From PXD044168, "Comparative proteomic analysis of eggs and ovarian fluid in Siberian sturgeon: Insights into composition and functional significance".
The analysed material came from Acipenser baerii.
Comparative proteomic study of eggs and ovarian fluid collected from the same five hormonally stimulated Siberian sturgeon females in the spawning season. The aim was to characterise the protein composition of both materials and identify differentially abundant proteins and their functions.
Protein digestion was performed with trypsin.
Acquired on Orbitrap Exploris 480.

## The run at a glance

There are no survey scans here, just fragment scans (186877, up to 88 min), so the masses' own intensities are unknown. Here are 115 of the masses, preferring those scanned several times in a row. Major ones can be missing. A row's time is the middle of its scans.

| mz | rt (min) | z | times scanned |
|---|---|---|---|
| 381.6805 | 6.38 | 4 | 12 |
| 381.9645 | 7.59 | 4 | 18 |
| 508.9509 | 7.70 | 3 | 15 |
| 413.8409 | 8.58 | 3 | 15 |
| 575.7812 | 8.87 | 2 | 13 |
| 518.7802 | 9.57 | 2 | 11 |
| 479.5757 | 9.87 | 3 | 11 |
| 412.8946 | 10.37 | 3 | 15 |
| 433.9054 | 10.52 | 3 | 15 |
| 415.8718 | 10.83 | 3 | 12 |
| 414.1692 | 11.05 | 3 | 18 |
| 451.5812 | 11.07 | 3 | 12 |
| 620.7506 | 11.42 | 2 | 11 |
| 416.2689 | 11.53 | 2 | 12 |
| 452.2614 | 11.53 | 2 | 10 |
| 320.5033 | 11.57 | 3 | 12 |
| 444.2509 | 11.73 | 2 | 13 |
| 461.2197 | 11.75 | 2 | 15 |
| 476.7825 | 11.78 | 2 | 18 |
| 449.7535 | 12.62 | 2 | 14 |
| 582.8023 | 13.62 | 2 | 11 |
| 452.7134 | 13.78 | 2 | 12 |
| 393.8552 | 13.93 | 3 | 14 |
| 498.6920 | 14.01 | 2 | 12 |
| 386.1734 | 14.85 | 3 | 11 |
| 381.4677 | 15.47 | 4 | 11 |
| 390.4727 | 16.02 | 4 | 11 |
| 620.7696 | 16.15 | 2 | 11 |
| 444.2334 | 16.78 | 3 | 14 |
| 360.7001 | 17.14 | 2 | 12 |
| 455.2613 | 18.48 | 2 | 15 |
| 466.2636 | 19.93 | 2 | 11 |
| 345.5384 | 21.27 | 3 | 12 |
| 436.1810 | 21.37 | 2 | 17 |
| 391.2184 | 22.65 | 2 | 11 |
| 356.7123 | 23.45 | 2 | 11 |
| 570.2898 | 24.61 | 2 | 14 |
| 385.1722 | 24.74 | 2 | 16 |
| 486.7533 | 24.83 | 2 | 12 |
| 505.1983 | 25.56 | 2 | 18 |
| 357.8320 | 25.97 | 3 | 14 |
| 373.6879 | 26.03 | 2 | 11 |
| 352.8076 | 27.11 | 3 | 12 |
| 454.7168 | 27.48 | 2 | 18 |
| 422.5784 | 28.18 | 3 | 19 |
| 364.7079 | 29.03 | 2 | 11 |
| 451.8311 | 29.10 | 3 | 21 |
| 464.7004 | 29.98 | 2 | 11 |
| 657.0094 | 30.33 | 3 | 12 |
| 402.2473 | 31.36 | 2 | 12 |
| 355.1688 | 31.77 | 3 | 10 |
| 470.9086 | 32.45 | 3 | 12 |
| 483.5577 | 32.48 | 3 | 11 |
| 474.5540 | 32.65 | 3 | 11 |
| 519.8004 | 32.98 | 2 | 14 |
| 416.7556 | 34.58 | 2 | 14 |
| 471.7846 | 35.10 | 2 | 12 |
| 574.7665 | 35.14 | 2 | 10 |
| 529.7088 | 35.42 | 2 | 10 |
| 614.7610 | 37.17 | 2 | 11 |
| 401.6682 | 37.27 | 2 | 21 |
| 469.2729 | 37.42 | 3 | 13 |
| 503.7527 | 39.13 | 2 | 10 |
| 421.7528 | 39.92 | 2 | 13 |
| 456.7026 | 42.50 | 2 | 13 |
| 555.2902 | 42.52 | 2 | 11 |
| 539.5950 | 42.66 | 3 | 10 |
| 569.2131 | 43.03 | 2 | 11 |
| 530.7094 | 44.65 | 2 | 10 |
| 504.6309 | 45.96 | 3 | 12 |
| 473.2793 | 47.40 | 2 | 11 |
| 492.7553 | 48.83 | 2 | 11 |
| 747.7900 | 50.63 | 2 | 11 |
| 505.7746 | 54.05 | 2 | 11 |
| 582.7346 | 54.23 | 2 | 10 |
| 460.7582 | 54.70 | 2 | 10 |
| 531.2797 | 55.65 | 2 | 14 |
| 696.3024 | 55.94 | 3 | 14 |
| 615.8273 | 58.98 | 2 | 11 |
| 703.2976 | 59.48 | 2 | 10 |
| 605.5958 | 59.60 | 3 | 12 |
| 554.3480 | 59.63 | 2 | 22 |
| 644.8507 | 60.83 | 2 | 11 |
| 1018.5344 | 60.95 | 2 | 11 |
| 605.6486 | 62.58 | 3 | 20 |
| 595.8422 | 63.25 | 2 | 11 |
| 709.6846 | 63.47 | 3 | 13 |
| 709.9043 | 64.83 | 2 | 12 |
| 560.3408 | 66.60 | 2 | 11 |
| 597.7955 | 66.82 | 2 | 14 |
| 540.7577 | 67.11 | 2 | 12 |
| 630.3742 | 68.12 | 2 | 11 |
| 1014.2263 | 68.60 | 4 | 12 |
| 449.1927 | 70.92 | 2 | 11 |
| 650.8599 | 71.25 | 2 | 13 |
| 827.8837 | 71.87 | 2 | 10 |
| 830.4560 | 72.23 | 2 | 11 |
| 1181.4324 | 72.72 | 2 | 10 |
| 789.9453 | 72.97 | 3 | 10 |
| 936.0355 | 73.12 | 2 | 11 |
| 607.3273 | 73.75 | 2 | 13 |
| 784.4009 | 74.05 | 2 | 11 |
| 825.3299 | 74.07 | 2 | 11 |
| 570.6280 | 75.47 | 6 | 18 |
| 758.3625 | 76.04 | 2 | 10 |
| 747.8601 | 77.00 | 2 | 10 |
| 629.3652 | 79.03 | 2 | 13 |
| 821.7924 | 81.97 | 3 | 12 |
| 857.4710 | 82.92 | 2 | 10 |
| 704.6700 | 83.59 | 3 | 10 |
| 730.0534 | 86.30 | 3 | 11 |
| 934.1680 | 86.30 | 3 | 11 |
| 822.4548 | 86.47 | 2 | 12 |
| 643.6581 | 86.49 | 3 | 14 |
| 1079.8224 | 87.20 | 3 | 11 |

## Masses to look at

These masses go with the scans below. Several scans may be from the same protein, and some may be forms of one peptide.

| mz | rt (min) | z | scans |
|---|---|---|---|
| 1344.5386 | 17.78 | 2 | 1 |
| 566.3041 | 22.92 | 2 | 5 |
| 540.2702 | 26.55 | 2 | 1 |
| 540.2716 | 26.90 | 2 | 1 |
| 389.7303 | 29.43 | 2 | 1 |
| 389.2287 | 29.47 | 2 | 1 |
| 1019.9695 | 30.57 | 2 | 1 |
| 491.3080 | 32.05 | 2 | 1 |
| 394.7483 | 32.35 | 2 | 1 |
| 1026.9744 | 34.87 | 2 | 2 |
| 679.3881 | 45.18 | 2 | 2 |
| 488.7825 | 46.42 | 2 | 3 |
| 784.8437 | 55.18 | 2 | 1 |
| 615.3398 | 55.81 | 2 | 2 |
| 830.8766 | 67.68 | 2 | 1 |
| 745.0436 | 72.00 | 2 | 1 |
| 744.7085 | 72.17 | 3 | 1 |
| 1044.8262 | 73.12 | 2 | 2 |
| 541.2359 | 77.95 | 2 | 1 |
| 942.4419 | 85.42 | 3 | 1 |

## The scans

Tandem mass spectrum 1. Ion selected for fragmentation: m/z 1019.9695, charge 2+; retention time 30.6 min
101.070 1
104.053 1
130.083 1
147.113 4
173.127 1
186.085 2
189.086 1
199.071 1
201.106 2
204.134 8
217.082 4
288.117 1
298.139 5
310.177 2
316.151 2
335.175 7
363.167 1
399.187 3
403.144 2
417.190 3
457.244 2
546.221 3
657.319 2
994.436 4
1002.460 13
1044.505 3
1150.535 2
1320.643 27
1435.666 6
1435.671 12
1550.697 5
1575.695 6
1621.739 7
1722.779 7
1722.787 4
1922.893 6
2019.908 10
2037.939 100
Match: DTVTADN[+0.9840]GIRPSSMEQMGK via the M+1 peak (confidence 90%)
Identified fragments: 147.113 -> y1+, 204.134 -> y2+, 335.175 -> y3+, 994.436 -> y9+, 1150.535 -> y10+, 1320.643 -> y12+, 1435.666 -> y13+, 1550.697 -> y14+, 1621.739 -> y15+, 1722.779 -> y16+, 1922.893 -> y18+, 217.082 -> b2+, 316.151 -> b3+, 1044.505 -> b10+, 1575.695 -> b15+, 199.071 -> b2-H2O+, 298.139 -> b3-H2O+, 399.187 -> b4-H2O+, 189.086 -> a2+, 288.117 -> internal TAD, 403.144 -> internal TADN[+0.9840], 101.070 -> immonium Q, 104.053 -> immonium M

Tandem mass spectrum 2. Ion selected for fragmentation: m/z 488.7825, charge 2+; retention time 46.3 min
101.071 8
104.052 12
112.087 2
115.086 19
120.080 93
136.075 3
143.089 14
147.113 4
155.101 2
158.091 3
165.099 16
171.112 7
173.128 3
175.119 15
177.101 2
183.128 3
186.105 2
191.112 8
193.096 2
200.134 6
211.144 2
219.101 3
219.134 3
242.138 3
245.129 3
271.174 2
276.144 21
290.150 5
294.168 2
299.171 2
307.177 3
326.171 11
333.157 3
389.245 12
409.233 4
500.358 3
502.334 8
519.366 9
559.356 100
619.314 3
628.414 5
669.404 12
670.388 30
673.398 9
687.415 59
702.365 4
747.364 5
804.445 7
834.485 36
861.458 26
Match: AAFQGLLTR (confidence 99%)
Identified fragments: 175.119 -> y1+, 389.245 -> y3+, 502.334 -> y4+, 559.356 -> y5+, 687.415 -> y6+, 834.485 -> y7+, 290.150 -> b3+, 158.091 -> y1-NH3+, 271.174 -> y5-H2O++, 669.404 -> y6-H2O+, 670.388 -> y6-NH3+, 409.233 -> y7-NH3++, 115.086 -> a2+, 171.112 -> internal GL, 299.171 -> internal QGL, 333.157 -> internal FQG, 101.071 -> immonium Q, 112.087 -> immonium R-NH3, 120.080 -> immonium F

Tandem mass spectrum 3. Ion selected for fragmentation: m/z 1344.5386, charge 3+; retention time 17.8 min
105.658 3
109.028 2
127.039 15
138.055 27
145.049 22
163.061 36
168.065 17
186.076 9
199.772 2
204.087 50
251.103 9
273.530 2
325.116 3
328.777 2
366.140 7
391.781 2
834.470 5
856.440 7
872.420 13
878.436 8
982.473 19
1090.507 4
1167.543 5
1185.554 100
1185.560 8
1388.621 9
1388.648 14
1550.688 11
Match: no reliable match

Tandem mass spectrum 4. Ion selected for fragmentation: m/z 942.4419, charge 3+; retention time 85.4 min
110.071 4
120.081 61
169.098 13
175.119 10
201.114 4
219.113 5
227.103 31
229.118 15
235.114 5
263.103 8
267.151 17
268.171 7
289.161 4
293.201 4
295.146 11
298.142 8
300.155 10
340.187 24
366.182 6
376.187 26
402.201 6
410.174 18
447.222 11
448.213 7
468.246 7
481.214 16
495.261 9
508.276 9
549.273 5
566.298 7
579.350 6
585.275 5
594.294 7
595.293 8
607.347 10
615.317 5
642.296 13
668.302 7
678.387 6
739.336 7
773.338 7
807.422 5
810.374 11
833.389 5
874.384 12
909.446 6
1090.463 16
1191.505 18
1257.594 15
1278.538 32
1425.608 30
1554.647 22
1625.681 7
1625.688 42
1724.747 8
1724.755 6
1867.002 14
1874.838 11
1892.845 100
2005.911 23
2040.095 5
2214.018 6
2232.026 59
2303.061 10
Match: LDFFAPELPAVAEFSTSETMGHSADR (confidence 99%)
Identified fragments: 175.119 -> y1+, 448.213 -> y4+, 585.275 -> y5+, 642.296 -> y6+, 773.338 -> y7+, 874.384 -> y8+, 1090.463 -> y10+, 1191.505 -> y11+, 1278.538 -> y12+, 1425.608 -> y13+, 1554.647 -> y14+, 1625.688 -> y15+, 1724.755 -> y16+, 1892.845 -> y18+, 2232.026 -> y21+, 2303.061 -> y22+, 229.118 -> b2+, 376.187 -> b3+, 594.294 -> b5+, 1874.838 -> y18-H2O+, 2214.018 -> y21-H2O+, 566.298 -> a5+, 169.098 -> internal AP, 219.113 -> internal FA, 227.103 -> internal PE, 263.103 -> internal DF, 267.151 -> internal FF-CO, 295.146 -> internal FF, 298.142 -> internal APE, 300.155 -> internal VAE, 340.187 -> internal PEL, 366.182 -> internal FFA, 410.174 -> internal DFF, 447.222 -> internal VAEF, 468.246 -> internal PAVAE, 508.276 -> internal PELPA, 607.347 -> internal PELPAV, 615.317 -> internal PAVAEF, 110.071 -> immonium H, 120.081 -> immonium F
Probable co-eluting peptide: SDGLQQGYQVAAYTDNR, 2+, precursor 943.44. Ions: 289.161 -> y2+, 668.302 -> y5+, 739.336 -> y6+, 810.374 -> y7+, 909.446 -> y8+, 1257.594 -> y11+

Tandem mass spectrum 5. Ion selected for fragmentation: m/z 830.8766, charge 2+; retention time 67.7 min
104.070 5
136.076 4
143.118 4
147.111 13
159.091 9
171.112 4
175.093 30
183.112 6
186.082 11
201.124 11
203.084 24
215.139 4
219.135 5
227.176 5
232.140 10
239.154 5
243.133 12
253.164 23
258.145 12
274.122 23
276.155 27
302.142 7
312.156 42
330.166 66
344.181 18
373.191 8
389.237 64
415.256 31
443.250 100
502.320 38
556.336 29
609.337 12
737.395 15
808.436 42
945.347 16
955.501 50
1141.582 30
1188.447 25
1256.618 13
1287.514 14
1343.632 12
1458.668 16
Match: AMDSDWFAQTYIGR (confidence 99%)
Identified fragments: 232.140 -> y2+, 609.337 -> y5+, 737.395 -> y6+, 808.436 -> y7+, 955.501 -> y8+, 1141.582 -> y9+, 1256.618 -> y10+, 1343.632 -> y11+, 1458.668 -> y12+, 203.084 -> b2+, 175.093 -> a2+, 136.076 -> immonium Y, 159.091 -> immonium W
Probable co-eluting peptide: AMAVVGWGDEC[+45.9877]QGYK, 2+, precursor 830.35. Ions: 274.122 -> b3+, 373.191 -> b4+, 945.347 -> y8+, 1188.447 -> y10+, 1287.514 -> y11+

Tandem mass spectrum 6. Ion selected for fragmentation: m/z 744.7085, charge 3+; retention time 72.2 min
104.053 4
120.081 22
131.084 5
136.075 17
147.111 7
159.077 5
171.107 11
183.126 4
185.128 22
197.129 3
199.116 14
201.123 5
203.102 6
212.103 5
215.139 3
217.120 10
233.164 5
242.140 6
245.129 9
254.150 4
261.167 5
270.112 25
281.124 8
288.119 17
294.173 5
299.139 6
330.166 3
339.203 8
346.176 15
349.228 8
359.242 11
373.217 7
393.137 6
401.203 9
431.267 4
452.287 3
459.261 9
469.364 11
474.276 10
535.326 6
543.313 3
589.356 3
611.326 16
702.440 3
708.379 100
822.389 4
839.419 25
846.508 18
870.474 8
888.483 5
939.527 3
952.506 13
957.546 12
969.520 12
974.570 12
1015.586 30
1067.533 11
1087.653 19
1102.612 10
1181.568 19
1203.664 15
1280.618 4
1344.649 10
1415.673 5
Match: TPFLLSGTAYNDLMPHDLAR (confidence 99%)
Identified fragments: 359.242 -> y3+, 611.326 -> y5+, 708.379 -> y6+, 839.419 -> y7+, 952.506 -> y8+, 1067.533 -> y9+, 1181.568 -> y10+, 1344.649 -> y11+, 1415.673 -> y12+, 346.176 -> b3+, 459.261 -> b4+, 888.483 -> b9+, 1280.618 -> b12+, 822.389 -> y7-NH3+, 870.474 -> b9-H2O+, 431.267 -> a4+, 159.077 -> internal GT, 185.128 -> internal LA, 201.123 -> internal LS, 245.129 -> internal PF, 104.053 -> immonium M, 120.081 -> immonium F, 136.075 -> immonium Y

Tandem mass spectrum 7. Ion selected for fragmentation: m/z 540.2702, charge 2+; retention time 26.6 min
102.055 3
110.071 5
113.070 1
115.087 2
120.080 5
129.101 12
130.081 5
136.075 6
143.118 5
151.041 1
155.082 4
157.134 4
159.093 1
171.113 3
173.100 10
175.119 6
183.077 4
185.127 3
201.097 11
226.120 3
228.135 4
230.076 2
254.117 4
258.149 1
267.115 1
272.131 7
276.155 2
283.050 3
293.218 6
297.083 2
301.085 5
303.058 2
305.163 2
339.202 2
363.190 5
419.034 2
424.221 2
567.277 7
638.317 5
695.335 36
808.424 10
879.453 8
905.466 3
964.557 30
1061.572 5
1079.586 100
Match: EAALGAGFSEK (confidence 99%)
Identified fragments: 276.155 -> y2+, 363.190 -> y3+, 567.277 -> y5+, 638.317 -> y6+, 695.335 -> y7+, 808.424 -> y8+, 879.453 -> y9+, 129.101 -> y1-H2O+, 258.149 -> y2-H2O+, 183.077 -> b2-H2O+, 254.117 -> b3-H2O+, 424.221 -> b5-H2O+, 102.055 -> a1+, 120.080 -> immonium F

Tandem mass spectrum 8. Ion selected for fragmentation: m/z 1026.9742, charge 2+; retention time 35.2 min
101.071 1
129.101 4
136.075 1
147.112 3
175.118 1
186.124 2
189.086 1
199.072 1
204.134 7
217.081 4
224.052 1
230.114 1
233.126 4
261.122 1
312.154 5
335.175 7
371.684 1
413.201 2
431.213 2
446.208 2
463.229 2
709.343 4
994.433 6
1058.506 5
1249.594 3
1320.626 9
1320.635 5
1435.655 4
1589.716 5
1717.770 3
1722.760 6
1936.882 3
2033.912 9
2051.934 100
Match: DTITADN[+0.9840]GIRPSSMEQMGK via the M+1 peak (confidence 90%)
Identified fragments: 147.112 -> y1+, 204.134 -> y2+, 335.175 -> y3+, 463.229 -> y4+, 994.433 -> y9+, 1320.635 -> y12+, 1435.655 -> y13+, 1722.760 -> y16+, 1936.882 -> y18+, 217.081 -> b2+, 431.213 -> b4+, 1058.506 -> b10+, 1589.716 -> b15+, 1717.770 -> b16+, 129.101 -> y1-H2O+, 186.124 -> y2-H2O+, 446.208 -> y4-NH3+, 709.343 -> y13-H2O++, 199.072 -> b2-H2O+, 312.154 -> b3-H2O+, 413.201 -> b4-H2O+, 189.086 -> a2+, 2051.934 -> precursor+, 101.071 -> immonium Q

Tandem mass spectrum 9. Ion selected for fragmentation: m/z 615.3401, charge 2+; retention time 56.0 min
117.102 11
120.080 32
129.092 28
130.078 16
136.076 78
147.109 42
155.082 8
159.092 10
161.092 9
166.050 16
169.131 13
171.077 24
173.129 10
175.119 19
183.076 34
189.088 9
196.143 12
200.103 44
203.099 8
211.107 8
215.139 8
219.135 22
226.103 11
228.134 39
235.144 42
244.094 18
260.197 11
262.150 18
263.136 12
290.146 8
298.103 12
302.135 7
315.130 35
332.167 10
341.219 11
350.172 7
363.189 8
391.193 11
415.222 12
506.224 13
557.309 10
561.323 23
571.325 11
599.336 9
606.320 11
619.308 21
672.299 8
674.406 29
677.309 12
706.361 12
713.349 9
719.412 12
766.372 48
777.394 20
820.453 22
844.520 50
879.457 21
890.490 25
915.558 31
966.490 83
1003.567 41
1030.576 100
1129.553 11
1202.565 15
Match: AQDAGLLSDVIK (confidence 99%)
Identified fragments: 260.197 -> y2+, 561.323 -> y5+, 674.406 -> y6+, 844.520 -> y8+, 915.558 -> y9+, 1030.576 -> y10+, 200.103 -> b2+, 315.130 -> b3+, 183.076 -> b2-NH3+, 298.103 -> b3-NH3+, 244.094 -> internal DAG, 302.135 -> internal SDV, 415.222 -> internal LSDV

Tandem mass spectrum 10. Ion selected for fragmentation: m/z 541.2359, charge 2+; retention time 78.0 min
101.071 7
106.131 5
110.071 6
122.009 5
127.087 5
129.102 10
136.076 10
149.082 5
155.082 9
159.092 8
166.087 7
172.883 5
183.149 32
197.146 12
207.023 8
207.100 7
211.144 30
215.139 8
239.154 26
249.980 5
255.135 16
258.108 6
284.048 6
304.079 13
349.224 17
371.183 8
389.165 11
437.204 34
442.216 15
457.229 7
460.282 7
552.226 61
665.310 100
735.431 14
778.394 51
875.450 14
Match: C[+45.9877]GPLIDLC[+45.9877]R (confidence 99%)
Identified fragments: 437.204 -> y3+, 552.226 -> y4+, 665.310 -> y5+, 778.394 -> y6+, 875.450 -> y7+, 207.023 -> b2+, 304.079 -> b3+, 122.009 -> a1+, 127.087 -> internal GP-CO, 155.082 -> internal GP, 183.149 -> internal PL-CO, 211.144 -> internal PL

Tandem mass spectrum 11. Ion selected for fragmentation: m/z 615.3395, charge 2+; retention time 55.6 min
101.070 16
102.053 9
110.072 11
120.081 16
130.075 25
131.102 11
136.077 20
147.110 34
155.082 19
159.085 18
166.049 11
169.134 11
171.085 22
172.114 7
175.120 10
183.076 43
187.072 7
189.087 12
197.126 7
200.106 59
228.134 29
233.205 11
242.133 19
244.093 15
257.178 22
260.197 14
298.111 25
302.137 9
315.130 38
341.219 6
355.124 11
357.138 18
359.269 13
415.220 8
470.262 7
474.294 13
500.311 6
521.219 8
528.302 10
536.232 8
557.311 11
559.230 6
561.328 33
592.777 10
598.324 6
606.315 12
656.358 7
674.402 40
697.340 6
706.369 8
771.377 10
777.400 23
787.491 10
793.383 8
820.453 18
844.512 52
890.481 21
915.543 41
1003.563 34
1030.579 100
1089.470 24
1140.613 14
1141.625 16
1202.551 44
The same precursor as scan 9 and at about the same time. Recurring here: scan 9's b2+, b3+, y2+, y5+, y6+, y8+, y9+ and y10+.
Match: AQDAGLLSDVIK (confidence 99%)
Identified fragments: 147.110 -> y1+, 260.197 -> y2+, 359.269 -> y3+, 474.294 -> y4+, 561.328 -> y5+, 674.402 -> y6+, 787.491 -> y7+, 844.512 -> y8+, 915.543 -> y9+, 1030.579 -> y10+, 200.106 -> b2+, 315.130 -> b3+, 1140.613 -> y11-H2O+, 1141.625 -> y11-NH3+, 183.076 -> b2-NH3+, 187.072 -> internal DA, 244.093 -> internal QD, 302.137 -> internal SDV, 415.220 -> internal LSDV, 101.070 -> immonium Q

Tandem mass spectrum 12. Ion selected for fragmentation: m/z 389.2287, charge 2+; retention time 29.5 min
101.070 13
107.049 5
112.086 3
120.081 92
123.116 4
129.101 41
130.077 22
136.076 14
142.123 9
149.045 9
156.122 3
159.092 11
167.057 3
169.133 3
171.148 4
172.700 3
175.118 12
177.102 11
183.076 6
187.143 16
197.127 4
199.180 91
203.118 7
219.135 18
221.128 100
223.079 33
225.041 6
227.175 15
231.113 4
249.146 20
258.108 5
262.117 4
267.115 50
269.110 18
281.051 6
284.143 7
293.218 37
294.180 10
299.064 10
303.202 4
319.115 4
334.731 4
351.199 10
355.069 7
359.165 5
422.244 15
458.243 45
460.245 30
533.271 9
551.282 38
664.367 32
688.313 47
Match: LLEAGFK (confidence 75%); alternatively LLEGAFK (confidence 10%)
Different peptides fit this precursor.
Identified fragments (best match): 294.180 -> y2+, 351.199 -> y3+, 422.244 -> y4+, 551.282 -> y5+, 664.367 -> y6+, 227.175 -> b2+, 129.101 -> y1-H2O+, 533.271 -> y5-H2O+, 199.180 -> a2+, 258.108 -> internal EAG, 120.081 -> immonium F

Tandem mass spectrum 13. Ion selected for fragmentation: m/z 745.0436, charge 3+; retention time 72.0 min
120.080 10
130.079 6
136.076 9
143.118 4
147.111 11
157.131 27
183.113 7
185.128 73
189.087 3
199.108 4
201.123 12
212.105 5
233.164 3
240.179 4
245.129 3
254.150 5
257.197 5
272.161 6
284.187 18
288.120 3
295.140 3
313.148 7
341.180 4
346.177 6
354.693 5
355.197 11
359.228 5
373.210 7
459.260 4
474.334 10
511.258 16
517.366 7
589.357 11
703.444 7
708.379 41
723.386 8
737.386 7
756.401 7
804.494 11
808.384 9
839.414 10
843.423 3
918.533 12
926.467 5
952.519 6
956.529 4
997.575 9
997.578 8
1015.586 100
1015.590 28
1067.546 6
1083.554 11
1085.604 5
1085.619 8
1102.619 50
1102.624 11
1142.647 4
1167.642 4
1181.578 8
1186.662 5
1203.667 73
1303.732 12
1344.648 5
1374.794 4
Match: TPFLLSGTAYNDLMPHDLAR via the M+1 peak (confidence 90%)
Identified fragments: 708.379 -> y6+, 354.693 -> y6++, 839.414 -> y7+, 952.519 -> y8+, 1067.546 -> y9+, 1181.578 -> y10+, 1344.648 -> y11+, 199.108 -> b2+, 346.177 -> b3+, 459.260 -> b4+, 120.080 -> immonium F, 136.076 -> immonium Y, 355.197 -> y6++ iso1

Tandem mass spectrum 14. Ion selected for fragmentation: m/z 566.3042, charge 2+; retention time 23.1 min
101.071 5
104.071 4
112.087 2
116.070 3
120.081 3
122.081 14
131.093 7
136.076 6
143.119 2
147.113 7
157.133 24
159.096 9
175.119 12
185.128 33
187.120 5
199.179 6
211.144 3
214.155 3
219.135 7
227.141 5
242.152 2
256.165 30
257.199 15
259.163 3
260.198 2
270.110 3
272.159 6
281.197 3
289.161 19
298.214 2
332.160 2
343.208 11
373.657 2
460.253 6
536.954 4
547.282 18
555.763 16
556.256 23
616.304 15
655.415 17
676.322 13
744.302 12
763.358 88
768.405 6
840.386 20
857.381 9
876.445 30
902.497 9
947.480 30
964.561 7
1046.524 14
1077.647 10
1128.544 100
Match: LAAISESGVER (confidence 99%)
Identified fragments: 175.119 -> y1+, 460.253 -> y4+, 547.282 -> y5+, 676.322 -> y6+, 763.358 -> y7+, 876.445 -> y8+, 947.480 -> y9+, 185.128 -> b2+, 256.165 -> b3+, 157.133 -> a2+, 272.159 -> internal AIS, 112.087 -> immonium R-NH3

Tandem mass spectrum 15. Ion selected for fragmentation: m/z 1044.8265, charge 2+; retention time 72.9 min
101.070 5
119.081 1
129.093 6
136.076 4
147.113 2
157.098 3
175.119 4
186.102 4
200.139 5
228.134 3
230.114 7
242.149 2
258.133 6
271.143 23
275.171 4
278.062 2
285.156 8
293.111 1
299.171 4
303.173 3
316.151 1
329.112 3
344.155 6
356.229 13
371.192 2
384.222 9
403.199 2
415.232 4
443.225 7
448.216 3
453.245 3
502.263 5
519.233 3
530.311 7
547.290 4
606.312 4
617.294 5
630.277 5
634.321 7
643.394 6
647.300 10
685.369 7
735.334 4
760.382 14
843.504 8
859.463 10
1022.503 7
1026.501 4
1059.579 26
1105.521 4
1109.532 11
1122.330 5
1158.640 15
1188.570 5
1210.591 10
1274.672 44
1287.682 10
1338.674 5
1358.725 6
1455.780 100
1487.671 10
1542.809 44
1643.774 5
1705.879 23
Match: unassigned
Seems to contain ions of: VGNIYSPAEVSETVINIQR, 2+, precursor 1045.04. Ions: 157.098 -> b2+, 175.119 -> y1+, 384.222 -> b4+, 547.290 -> b5+, 634.321 -> b6+, 843.504 -> y7+, 1059.579 -> y9+, 1158.640 -> y10+, 1287.682 -> y11+, 1358.725 -> y12+, 1455.780 -> y13+, 1542.809 -> y14+, 1705.879 -> y15+

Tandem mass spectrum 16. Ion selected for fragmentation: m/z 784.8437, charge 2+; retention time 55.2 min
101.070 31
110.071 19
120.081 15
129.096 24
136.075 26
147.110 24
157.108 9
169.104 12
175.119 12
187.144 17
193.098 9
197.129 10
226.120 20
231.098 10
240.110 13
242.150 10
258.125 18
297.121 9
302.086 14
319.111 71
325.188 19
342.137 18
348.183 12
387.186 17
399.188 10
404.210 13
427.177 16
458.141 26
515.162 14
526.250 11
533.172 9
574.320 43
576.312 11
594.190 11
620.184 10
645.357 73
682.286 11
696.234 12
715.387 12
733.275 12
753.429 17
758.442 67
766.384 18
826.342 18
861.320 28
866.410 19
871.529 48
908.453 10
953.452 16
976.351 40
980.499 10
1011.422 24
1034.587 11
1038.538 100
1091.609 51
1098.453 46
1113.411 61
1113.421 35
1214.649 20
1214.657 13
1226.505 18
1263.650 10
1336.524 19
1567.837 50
Match: LTQIHDQIFC[+45.9877]C[+45.9877]R (confidence 99%)
Identified fragments: 175.119 -> y1+, 620.184 -> y4+, 733.275 -> y5+, 861.320 -> y6+, 976.351 -> y7+, 1113.411 -> y8+, 1226.505 -> y9+, 157.108 -> y1-H2O+, 1336.524 -> y10-H2O+, 197.129 -> b2-H2O+, 325.188 -> b3-H2O+, 576.312 -> b5-NH3+, 187.144 -> a2+, 101.070 -> immonium Q, 110.071 -> immonium H, 120.081 -> immonium F

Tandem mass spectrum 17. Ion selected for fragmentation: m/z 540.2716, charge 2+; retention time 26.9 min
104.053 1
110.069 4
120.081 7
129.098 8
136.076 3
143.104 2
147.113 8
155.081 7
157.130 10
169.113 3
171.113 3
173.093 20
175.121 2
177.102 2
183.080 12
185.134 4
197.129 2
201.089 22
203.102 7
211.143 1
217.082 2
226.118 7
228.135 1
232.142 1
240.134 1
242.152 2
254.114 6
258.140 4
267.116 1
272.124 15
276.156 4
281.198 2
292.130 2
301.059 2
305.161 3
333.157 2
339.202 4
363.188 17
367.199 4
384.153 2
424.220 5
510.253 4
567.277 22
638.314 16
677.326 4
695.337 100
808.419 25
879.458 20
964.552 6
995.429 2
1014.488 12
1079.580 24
The same precursor as scan 7 and at about the same time. Recurring here: that scan's y2+, y3+, y5+, y6+, y7+, y8+ and y9+.
Match: EAALGAGFSEK (confidence 99%)
Identified fragments: 147.113 -> y1+, 276.156 -> y2+, 363.188 -> y3+, 510.253 -> y4+, 567.277 -> y5+, 638.314 -> y6+, 695.337 -> y7+, 808.419 -> y8+, 879.458 -> y9+, 201.089 -> b2+, 272.124 -> b3+, 677.326 -> y7-H2O+, 254.114 -> b3-H2O+, 367.199 -> b4-H2O+, 424.220 -> b5-H2O+, 173.093 -> a2+, 171.113 -> internal LG, 217.082 -> internal SE, 242.152 -> internal ALG, 292.130 -> internal GFS, 333.157 -> internal GAGF, 120.081 -> immonium F

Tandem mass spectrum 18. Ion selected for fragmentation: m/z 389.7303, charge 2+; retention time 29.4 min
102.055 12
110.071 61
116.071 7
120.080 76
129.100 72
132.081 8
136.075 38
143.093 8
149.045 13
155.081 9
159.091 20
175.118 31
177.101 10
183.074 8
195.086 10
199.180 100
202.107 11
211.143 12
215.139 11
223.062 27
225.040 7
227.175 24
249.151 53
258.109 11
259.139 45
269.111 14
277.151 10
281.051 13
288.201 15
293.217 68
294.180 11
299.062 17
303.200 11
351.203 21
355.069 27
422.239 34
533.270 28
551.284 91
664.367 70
Match: LLEAGFK via the M+1 peak (confidence 95%)
Identified fragments: 294.180 -> y2+, 351.203 -> y3+, 422.239 -> y4+, 551.284 -> y5+, 664.367 -> y6+, 227.175 -> b2+, 277.151 -> y2-NH3+, 533.270 -> y5-H2O+, 199.180 -> a2+, 258.109 -> internal EAG, 102.055 -> immonium E, 120.080 -> immonium F

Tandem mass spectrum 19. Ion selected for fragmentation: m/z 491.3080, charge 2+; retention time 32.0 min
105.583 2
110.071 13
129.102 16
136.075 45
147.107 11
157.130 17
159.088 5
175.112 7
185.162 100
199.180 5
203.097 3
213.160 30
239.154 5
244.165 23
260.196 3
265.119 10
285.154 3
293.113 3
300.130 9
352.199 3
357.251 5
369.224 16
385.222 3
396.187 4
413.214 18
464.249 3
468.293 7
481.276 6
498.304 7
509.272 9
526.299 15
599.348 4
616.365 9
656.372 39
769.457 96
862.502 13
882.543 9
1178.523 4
Match: VILGNQLPK (confidence 99%)
Identified fragments: 244.165 -> y2+, 357.251 -> y3+, 599.348 -> y5+, 656.372 -> y6+, 769.457 -> y7+, 882.543 -> y8+, 213.160 -> b2+, 129.102 -> y1-H2O+, 185.162 -> a2+, 285.154 -> internal LGN, 300.130 -> internal GNQ, 413.214 -> internal LGNQ

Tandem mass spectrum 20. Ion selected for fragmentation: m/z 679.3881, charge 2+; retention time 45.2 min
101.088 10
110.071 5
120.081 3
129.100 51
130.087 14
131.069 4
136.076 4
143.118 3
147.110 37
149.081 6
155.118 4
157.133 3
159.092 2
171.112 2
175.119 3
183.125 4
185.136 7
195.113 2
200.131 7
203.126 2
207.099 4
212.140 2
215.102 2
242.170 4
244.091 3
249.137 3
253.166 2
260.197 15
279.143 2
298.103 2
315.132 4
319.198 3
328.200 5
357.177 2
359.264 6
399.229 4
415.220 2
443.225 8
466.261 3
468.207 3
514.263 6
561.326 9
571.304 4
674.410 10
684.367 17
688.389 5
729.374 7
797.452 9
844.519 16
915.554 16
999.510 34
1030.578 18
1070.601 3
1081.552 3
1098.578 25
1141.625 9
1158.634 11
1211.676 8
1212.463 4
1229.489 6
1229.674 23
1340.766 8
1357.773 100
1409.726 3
Relative to scan 9, this peptide measures about 128.10 Da heavier. Shared peaks include scan 9's y2+, y5+, y6+, y8+, y9+ and y10+. Moved by the same mass: scan 9's b2+ to 328.200 (b3+ here), b3+ to 443.225 (b4+ here).
Match: KAQDAGLLSDVIK (confidence 99%)
Identified fragments: 260.197 -> y2+, 359.264 -> y3+, 561.326 -> y5+, 674.410 -> y6+, 844.519 -> y8+, 915.554 -> y9+, 1030.578 -> y10+, 1158.634 -> y11+, 1229.674 -> y12+, 328.200 -> b3+, 443.225 -> b4+, 514.263 -> b5+, 684.367 -> b7+, 797.452 -> b8+, 399.229 -> b8++, 999.510 -> b10+, 1098.578 -> b11+, 130.087 -> y1-NH3+, 571.304 -> y11-NH3++, 1081.552 -> b11-NH3+, 1357.773 -> precursor+, 143.118 -> internal GL-CO, 171.112 -> internal GL, 215.102 -> internal DV, 244.091 -> internal QD, 315.132 -> internal AQD, 357.177 -> internal DAGL, 415.220 -> internal LSDV

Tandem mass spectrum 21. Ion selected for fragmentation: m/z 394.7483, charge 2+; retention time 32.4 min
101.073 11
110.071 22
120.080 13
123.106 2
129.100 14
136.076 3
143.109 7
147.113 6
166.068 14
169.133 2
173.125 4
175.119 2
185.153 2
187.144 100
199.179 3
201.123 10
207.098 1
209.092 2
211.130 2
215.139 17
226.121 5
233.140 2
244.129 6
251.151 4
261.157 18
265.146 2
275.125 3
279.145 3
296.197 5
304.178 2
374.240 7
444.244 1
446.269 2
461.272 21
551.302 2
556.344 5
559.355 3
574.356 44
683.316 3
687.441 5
Match: TLLSLNK (confidence 99%)
Identified fragments: 147.113 -> y1+, 261.157 -> y2+, 374.240 -> y3+, 461.272 -> y4+, 574.356 -> y5+, 687.441 -> y6+, 215.139 -> b2+, 244.129 -> y2-NH3+, 444.244 -> y4-NH3+, 556.344 -> y5-H2O+, 187.144 -> a2+, 201.123 -> internal LS

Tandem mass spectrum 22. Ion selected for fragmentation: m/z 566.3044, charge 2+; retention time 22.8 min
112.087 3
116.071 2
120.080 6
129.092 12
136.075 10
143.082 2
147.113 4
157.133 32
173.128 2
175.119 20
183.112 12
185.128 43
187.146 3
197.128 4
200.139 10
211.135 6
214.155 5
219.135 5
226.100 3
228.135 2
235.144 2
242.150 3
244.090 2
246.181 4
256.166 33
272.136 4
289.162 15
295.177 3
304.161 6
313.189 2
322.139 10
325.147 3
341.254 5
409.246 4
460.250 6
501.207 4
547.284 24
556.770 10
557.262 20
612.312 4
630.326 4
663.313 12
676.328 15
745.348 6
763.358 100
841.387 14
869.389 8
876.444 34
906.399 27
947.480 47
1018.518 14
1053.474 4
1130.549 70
The same precursor as scan 14 and at about the same time. Shared peaks include that scan's b3+, y1+, y4+, y5+, y6+, y7+, y8+ and y9+.
Match: LAAISESGVER (confidence 99%)
Identified fragments: 175.119 -> y1+, 304.161 -> y2+, 460.250 -> y4+, 547.284 -> y5+, 676.328 -> y6+, 763.358 -> y7+, 876.444 -> y8+, 947.480 -> y9+, 1018.518 -> y10+, 185.128 -> b2+, 256.166 -> b3+, 745.348 -> y7-H2O+, 157.133 -> a2+, 143.082 -> internal AA, 112.087 -> immonium R-NH3

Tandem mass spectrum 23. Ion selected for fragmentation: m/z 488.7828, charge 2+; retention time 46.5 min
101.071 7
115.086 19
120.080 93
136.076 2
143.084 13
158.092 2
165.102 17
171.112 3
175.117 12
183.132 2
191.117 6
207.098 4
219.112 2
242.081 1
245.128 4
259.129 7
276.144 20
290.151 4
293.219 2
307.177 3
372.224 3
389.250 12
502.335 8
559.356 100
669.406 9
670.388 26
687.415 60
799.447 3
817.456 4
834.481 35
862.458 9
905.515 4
The same precursor as scan 2 and at about the same time. Shared peaks include scan 2's b3+, y1+, y3+, y4+, y5+, y6+ and y7+.
Match: AAFQGLLTR (confidence 99%)
Identified fragments: 175.117 -> y1+, 389.250 -> y3+, 502.335 -> y4+, 559.356 -> y5+, 687.415 -> y6+, 834.481 -> y7+, 905.515 -> y8+, 143.084 -> b2+, 290.151 -> b3+, 158.092 -> y1-NH3+, 372.224 -> y3-NH3+, 669.406 -> y6-H2O+, 670.388 -> y6-NH3+, 817.456 -> y7-NH3+, 115.086 -> a2+, 171.112 -> internal GL, 191.117 -> internal AF-CO, 219.112 -> internal AF, 101.071 -> immonium Q, 120.080 -> immonium F

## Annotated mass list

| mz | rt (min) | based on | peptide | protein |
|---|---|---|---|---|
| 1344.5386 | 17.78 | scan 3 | unassigned | - |
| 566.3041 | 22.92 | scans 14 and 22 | LAAISESGVER | Proteasome subunit beta (A0A444USC0) |
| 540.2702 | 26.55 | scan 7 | EAALGAGFSEK | Trifunctional enzyme subunit beta, mitochondrial (A0A662YMH9) |
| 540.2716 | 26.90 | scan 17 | EAALGAGFSEK | Trifunctional enzyme subunit beta, mitochondrial (A0A662YMH9) |
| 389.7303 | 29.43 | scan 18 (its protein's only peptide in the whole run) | LLEAGFK via the M+1 peak | Guanidinoacetate N-methyltransferase (A0A444V4C8) (rests on one peptide) |
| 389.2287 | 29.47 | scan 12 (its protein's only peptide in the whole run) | LLEAGFK (uncertain) | Guanidinoacetate N-methyltransferase (A0A444V4C8), if the peptide is right (rests on one peptide) |
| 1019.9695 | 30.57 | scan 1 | DTVTADN[+0.9840]GIRPSSMEQMGK via the M+1 peak | a variant or close relative of Trifunctional enzyme subunit beta, mitochondrial (A0A662YMH9) |
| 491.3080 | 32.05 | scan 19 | VILGNQLPK | Proteasome subunit beta (A0A444USC0) |
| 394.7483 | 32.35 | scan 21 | TLLSLNK | Trifunctional enzyme subunit beta, mitochondrial (A0A662YMH9) |
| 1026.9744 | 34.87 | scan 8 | DTITADN[+0.9840]GIRPSSMEQMGK via the M+1 peak | Trifunctional enzyme subunit beta, mitochondrial (A0A662YMH9) |
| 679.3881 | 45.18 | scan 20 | KAQDAGLLSDVIK | Trifunctional enzyme subunit beta, mitochondrial (A0A662YMH9) |
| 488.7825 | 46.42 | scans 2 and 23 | AAFQGLLTR | Trifunctional enzyme subunit beta, mitochondrial (A0A662YMH9) |
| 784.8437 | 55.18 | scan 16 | LTQIHDQIFC[+45.9877]C[+45.9877]R | Proteasome subunit beta (A0A444USC0) |
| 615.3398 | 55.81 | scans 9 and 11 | AQDAGLLSDVIK | Trifunctional enzyme subunit beta, mitochondrial (A0A662YMH9) |
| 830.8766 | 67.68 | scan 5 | AMDSDWFAQTYIGR | a variant or close relative of Trifunctional enzyme subunit beta, mitochondrial (A0A662YMH9) |
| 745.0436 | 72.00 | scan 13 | TPFLLSGTAYNDLMPHDLAR via the M+1 peak | Trifunctional enzyme subunit beta, mitochondrial (A0A662YMH9) |
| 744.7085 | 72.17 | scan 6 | TPFLLSGTAYNDLMPHDLAR | Trifunctional enzyme subunit beta, mitochondrial (A0A662YMH9) |
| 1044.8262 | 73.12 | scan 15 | unassigned | - |
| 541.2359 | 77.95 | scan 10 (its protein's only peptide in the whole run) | C[+45.9877]GPLIDLC[+45.9877]R | threonine--tRNA ligase (A0A662YNG6) (rests on one peptide) |
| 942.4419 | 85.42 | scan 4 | LDFFAPELPAVAEFSTSETMGHSADR | Trifunctional enzyme subunit beta, mitochondrial (A0A662YMH9) |

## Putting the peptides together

- Scans 1, 2, 4, 5, 6, 7, 8, 9, 11, 13, 17, 20, 21 and 23: 10 peptides of Trifunctional enzyme subunit beta, mitochondrial (EOD39_14722, A0A662YMH9, Acipenser ruthenus) or of its close relatives.
- Scans 14, 16, 19 and 22: 3 peptides of Proteasome subunit beta (EOD39_21566, A0A444USC0, Acipenser ruthenus). These scans cover residues 63-74, 205-215 and 217-225 of its 229 residues.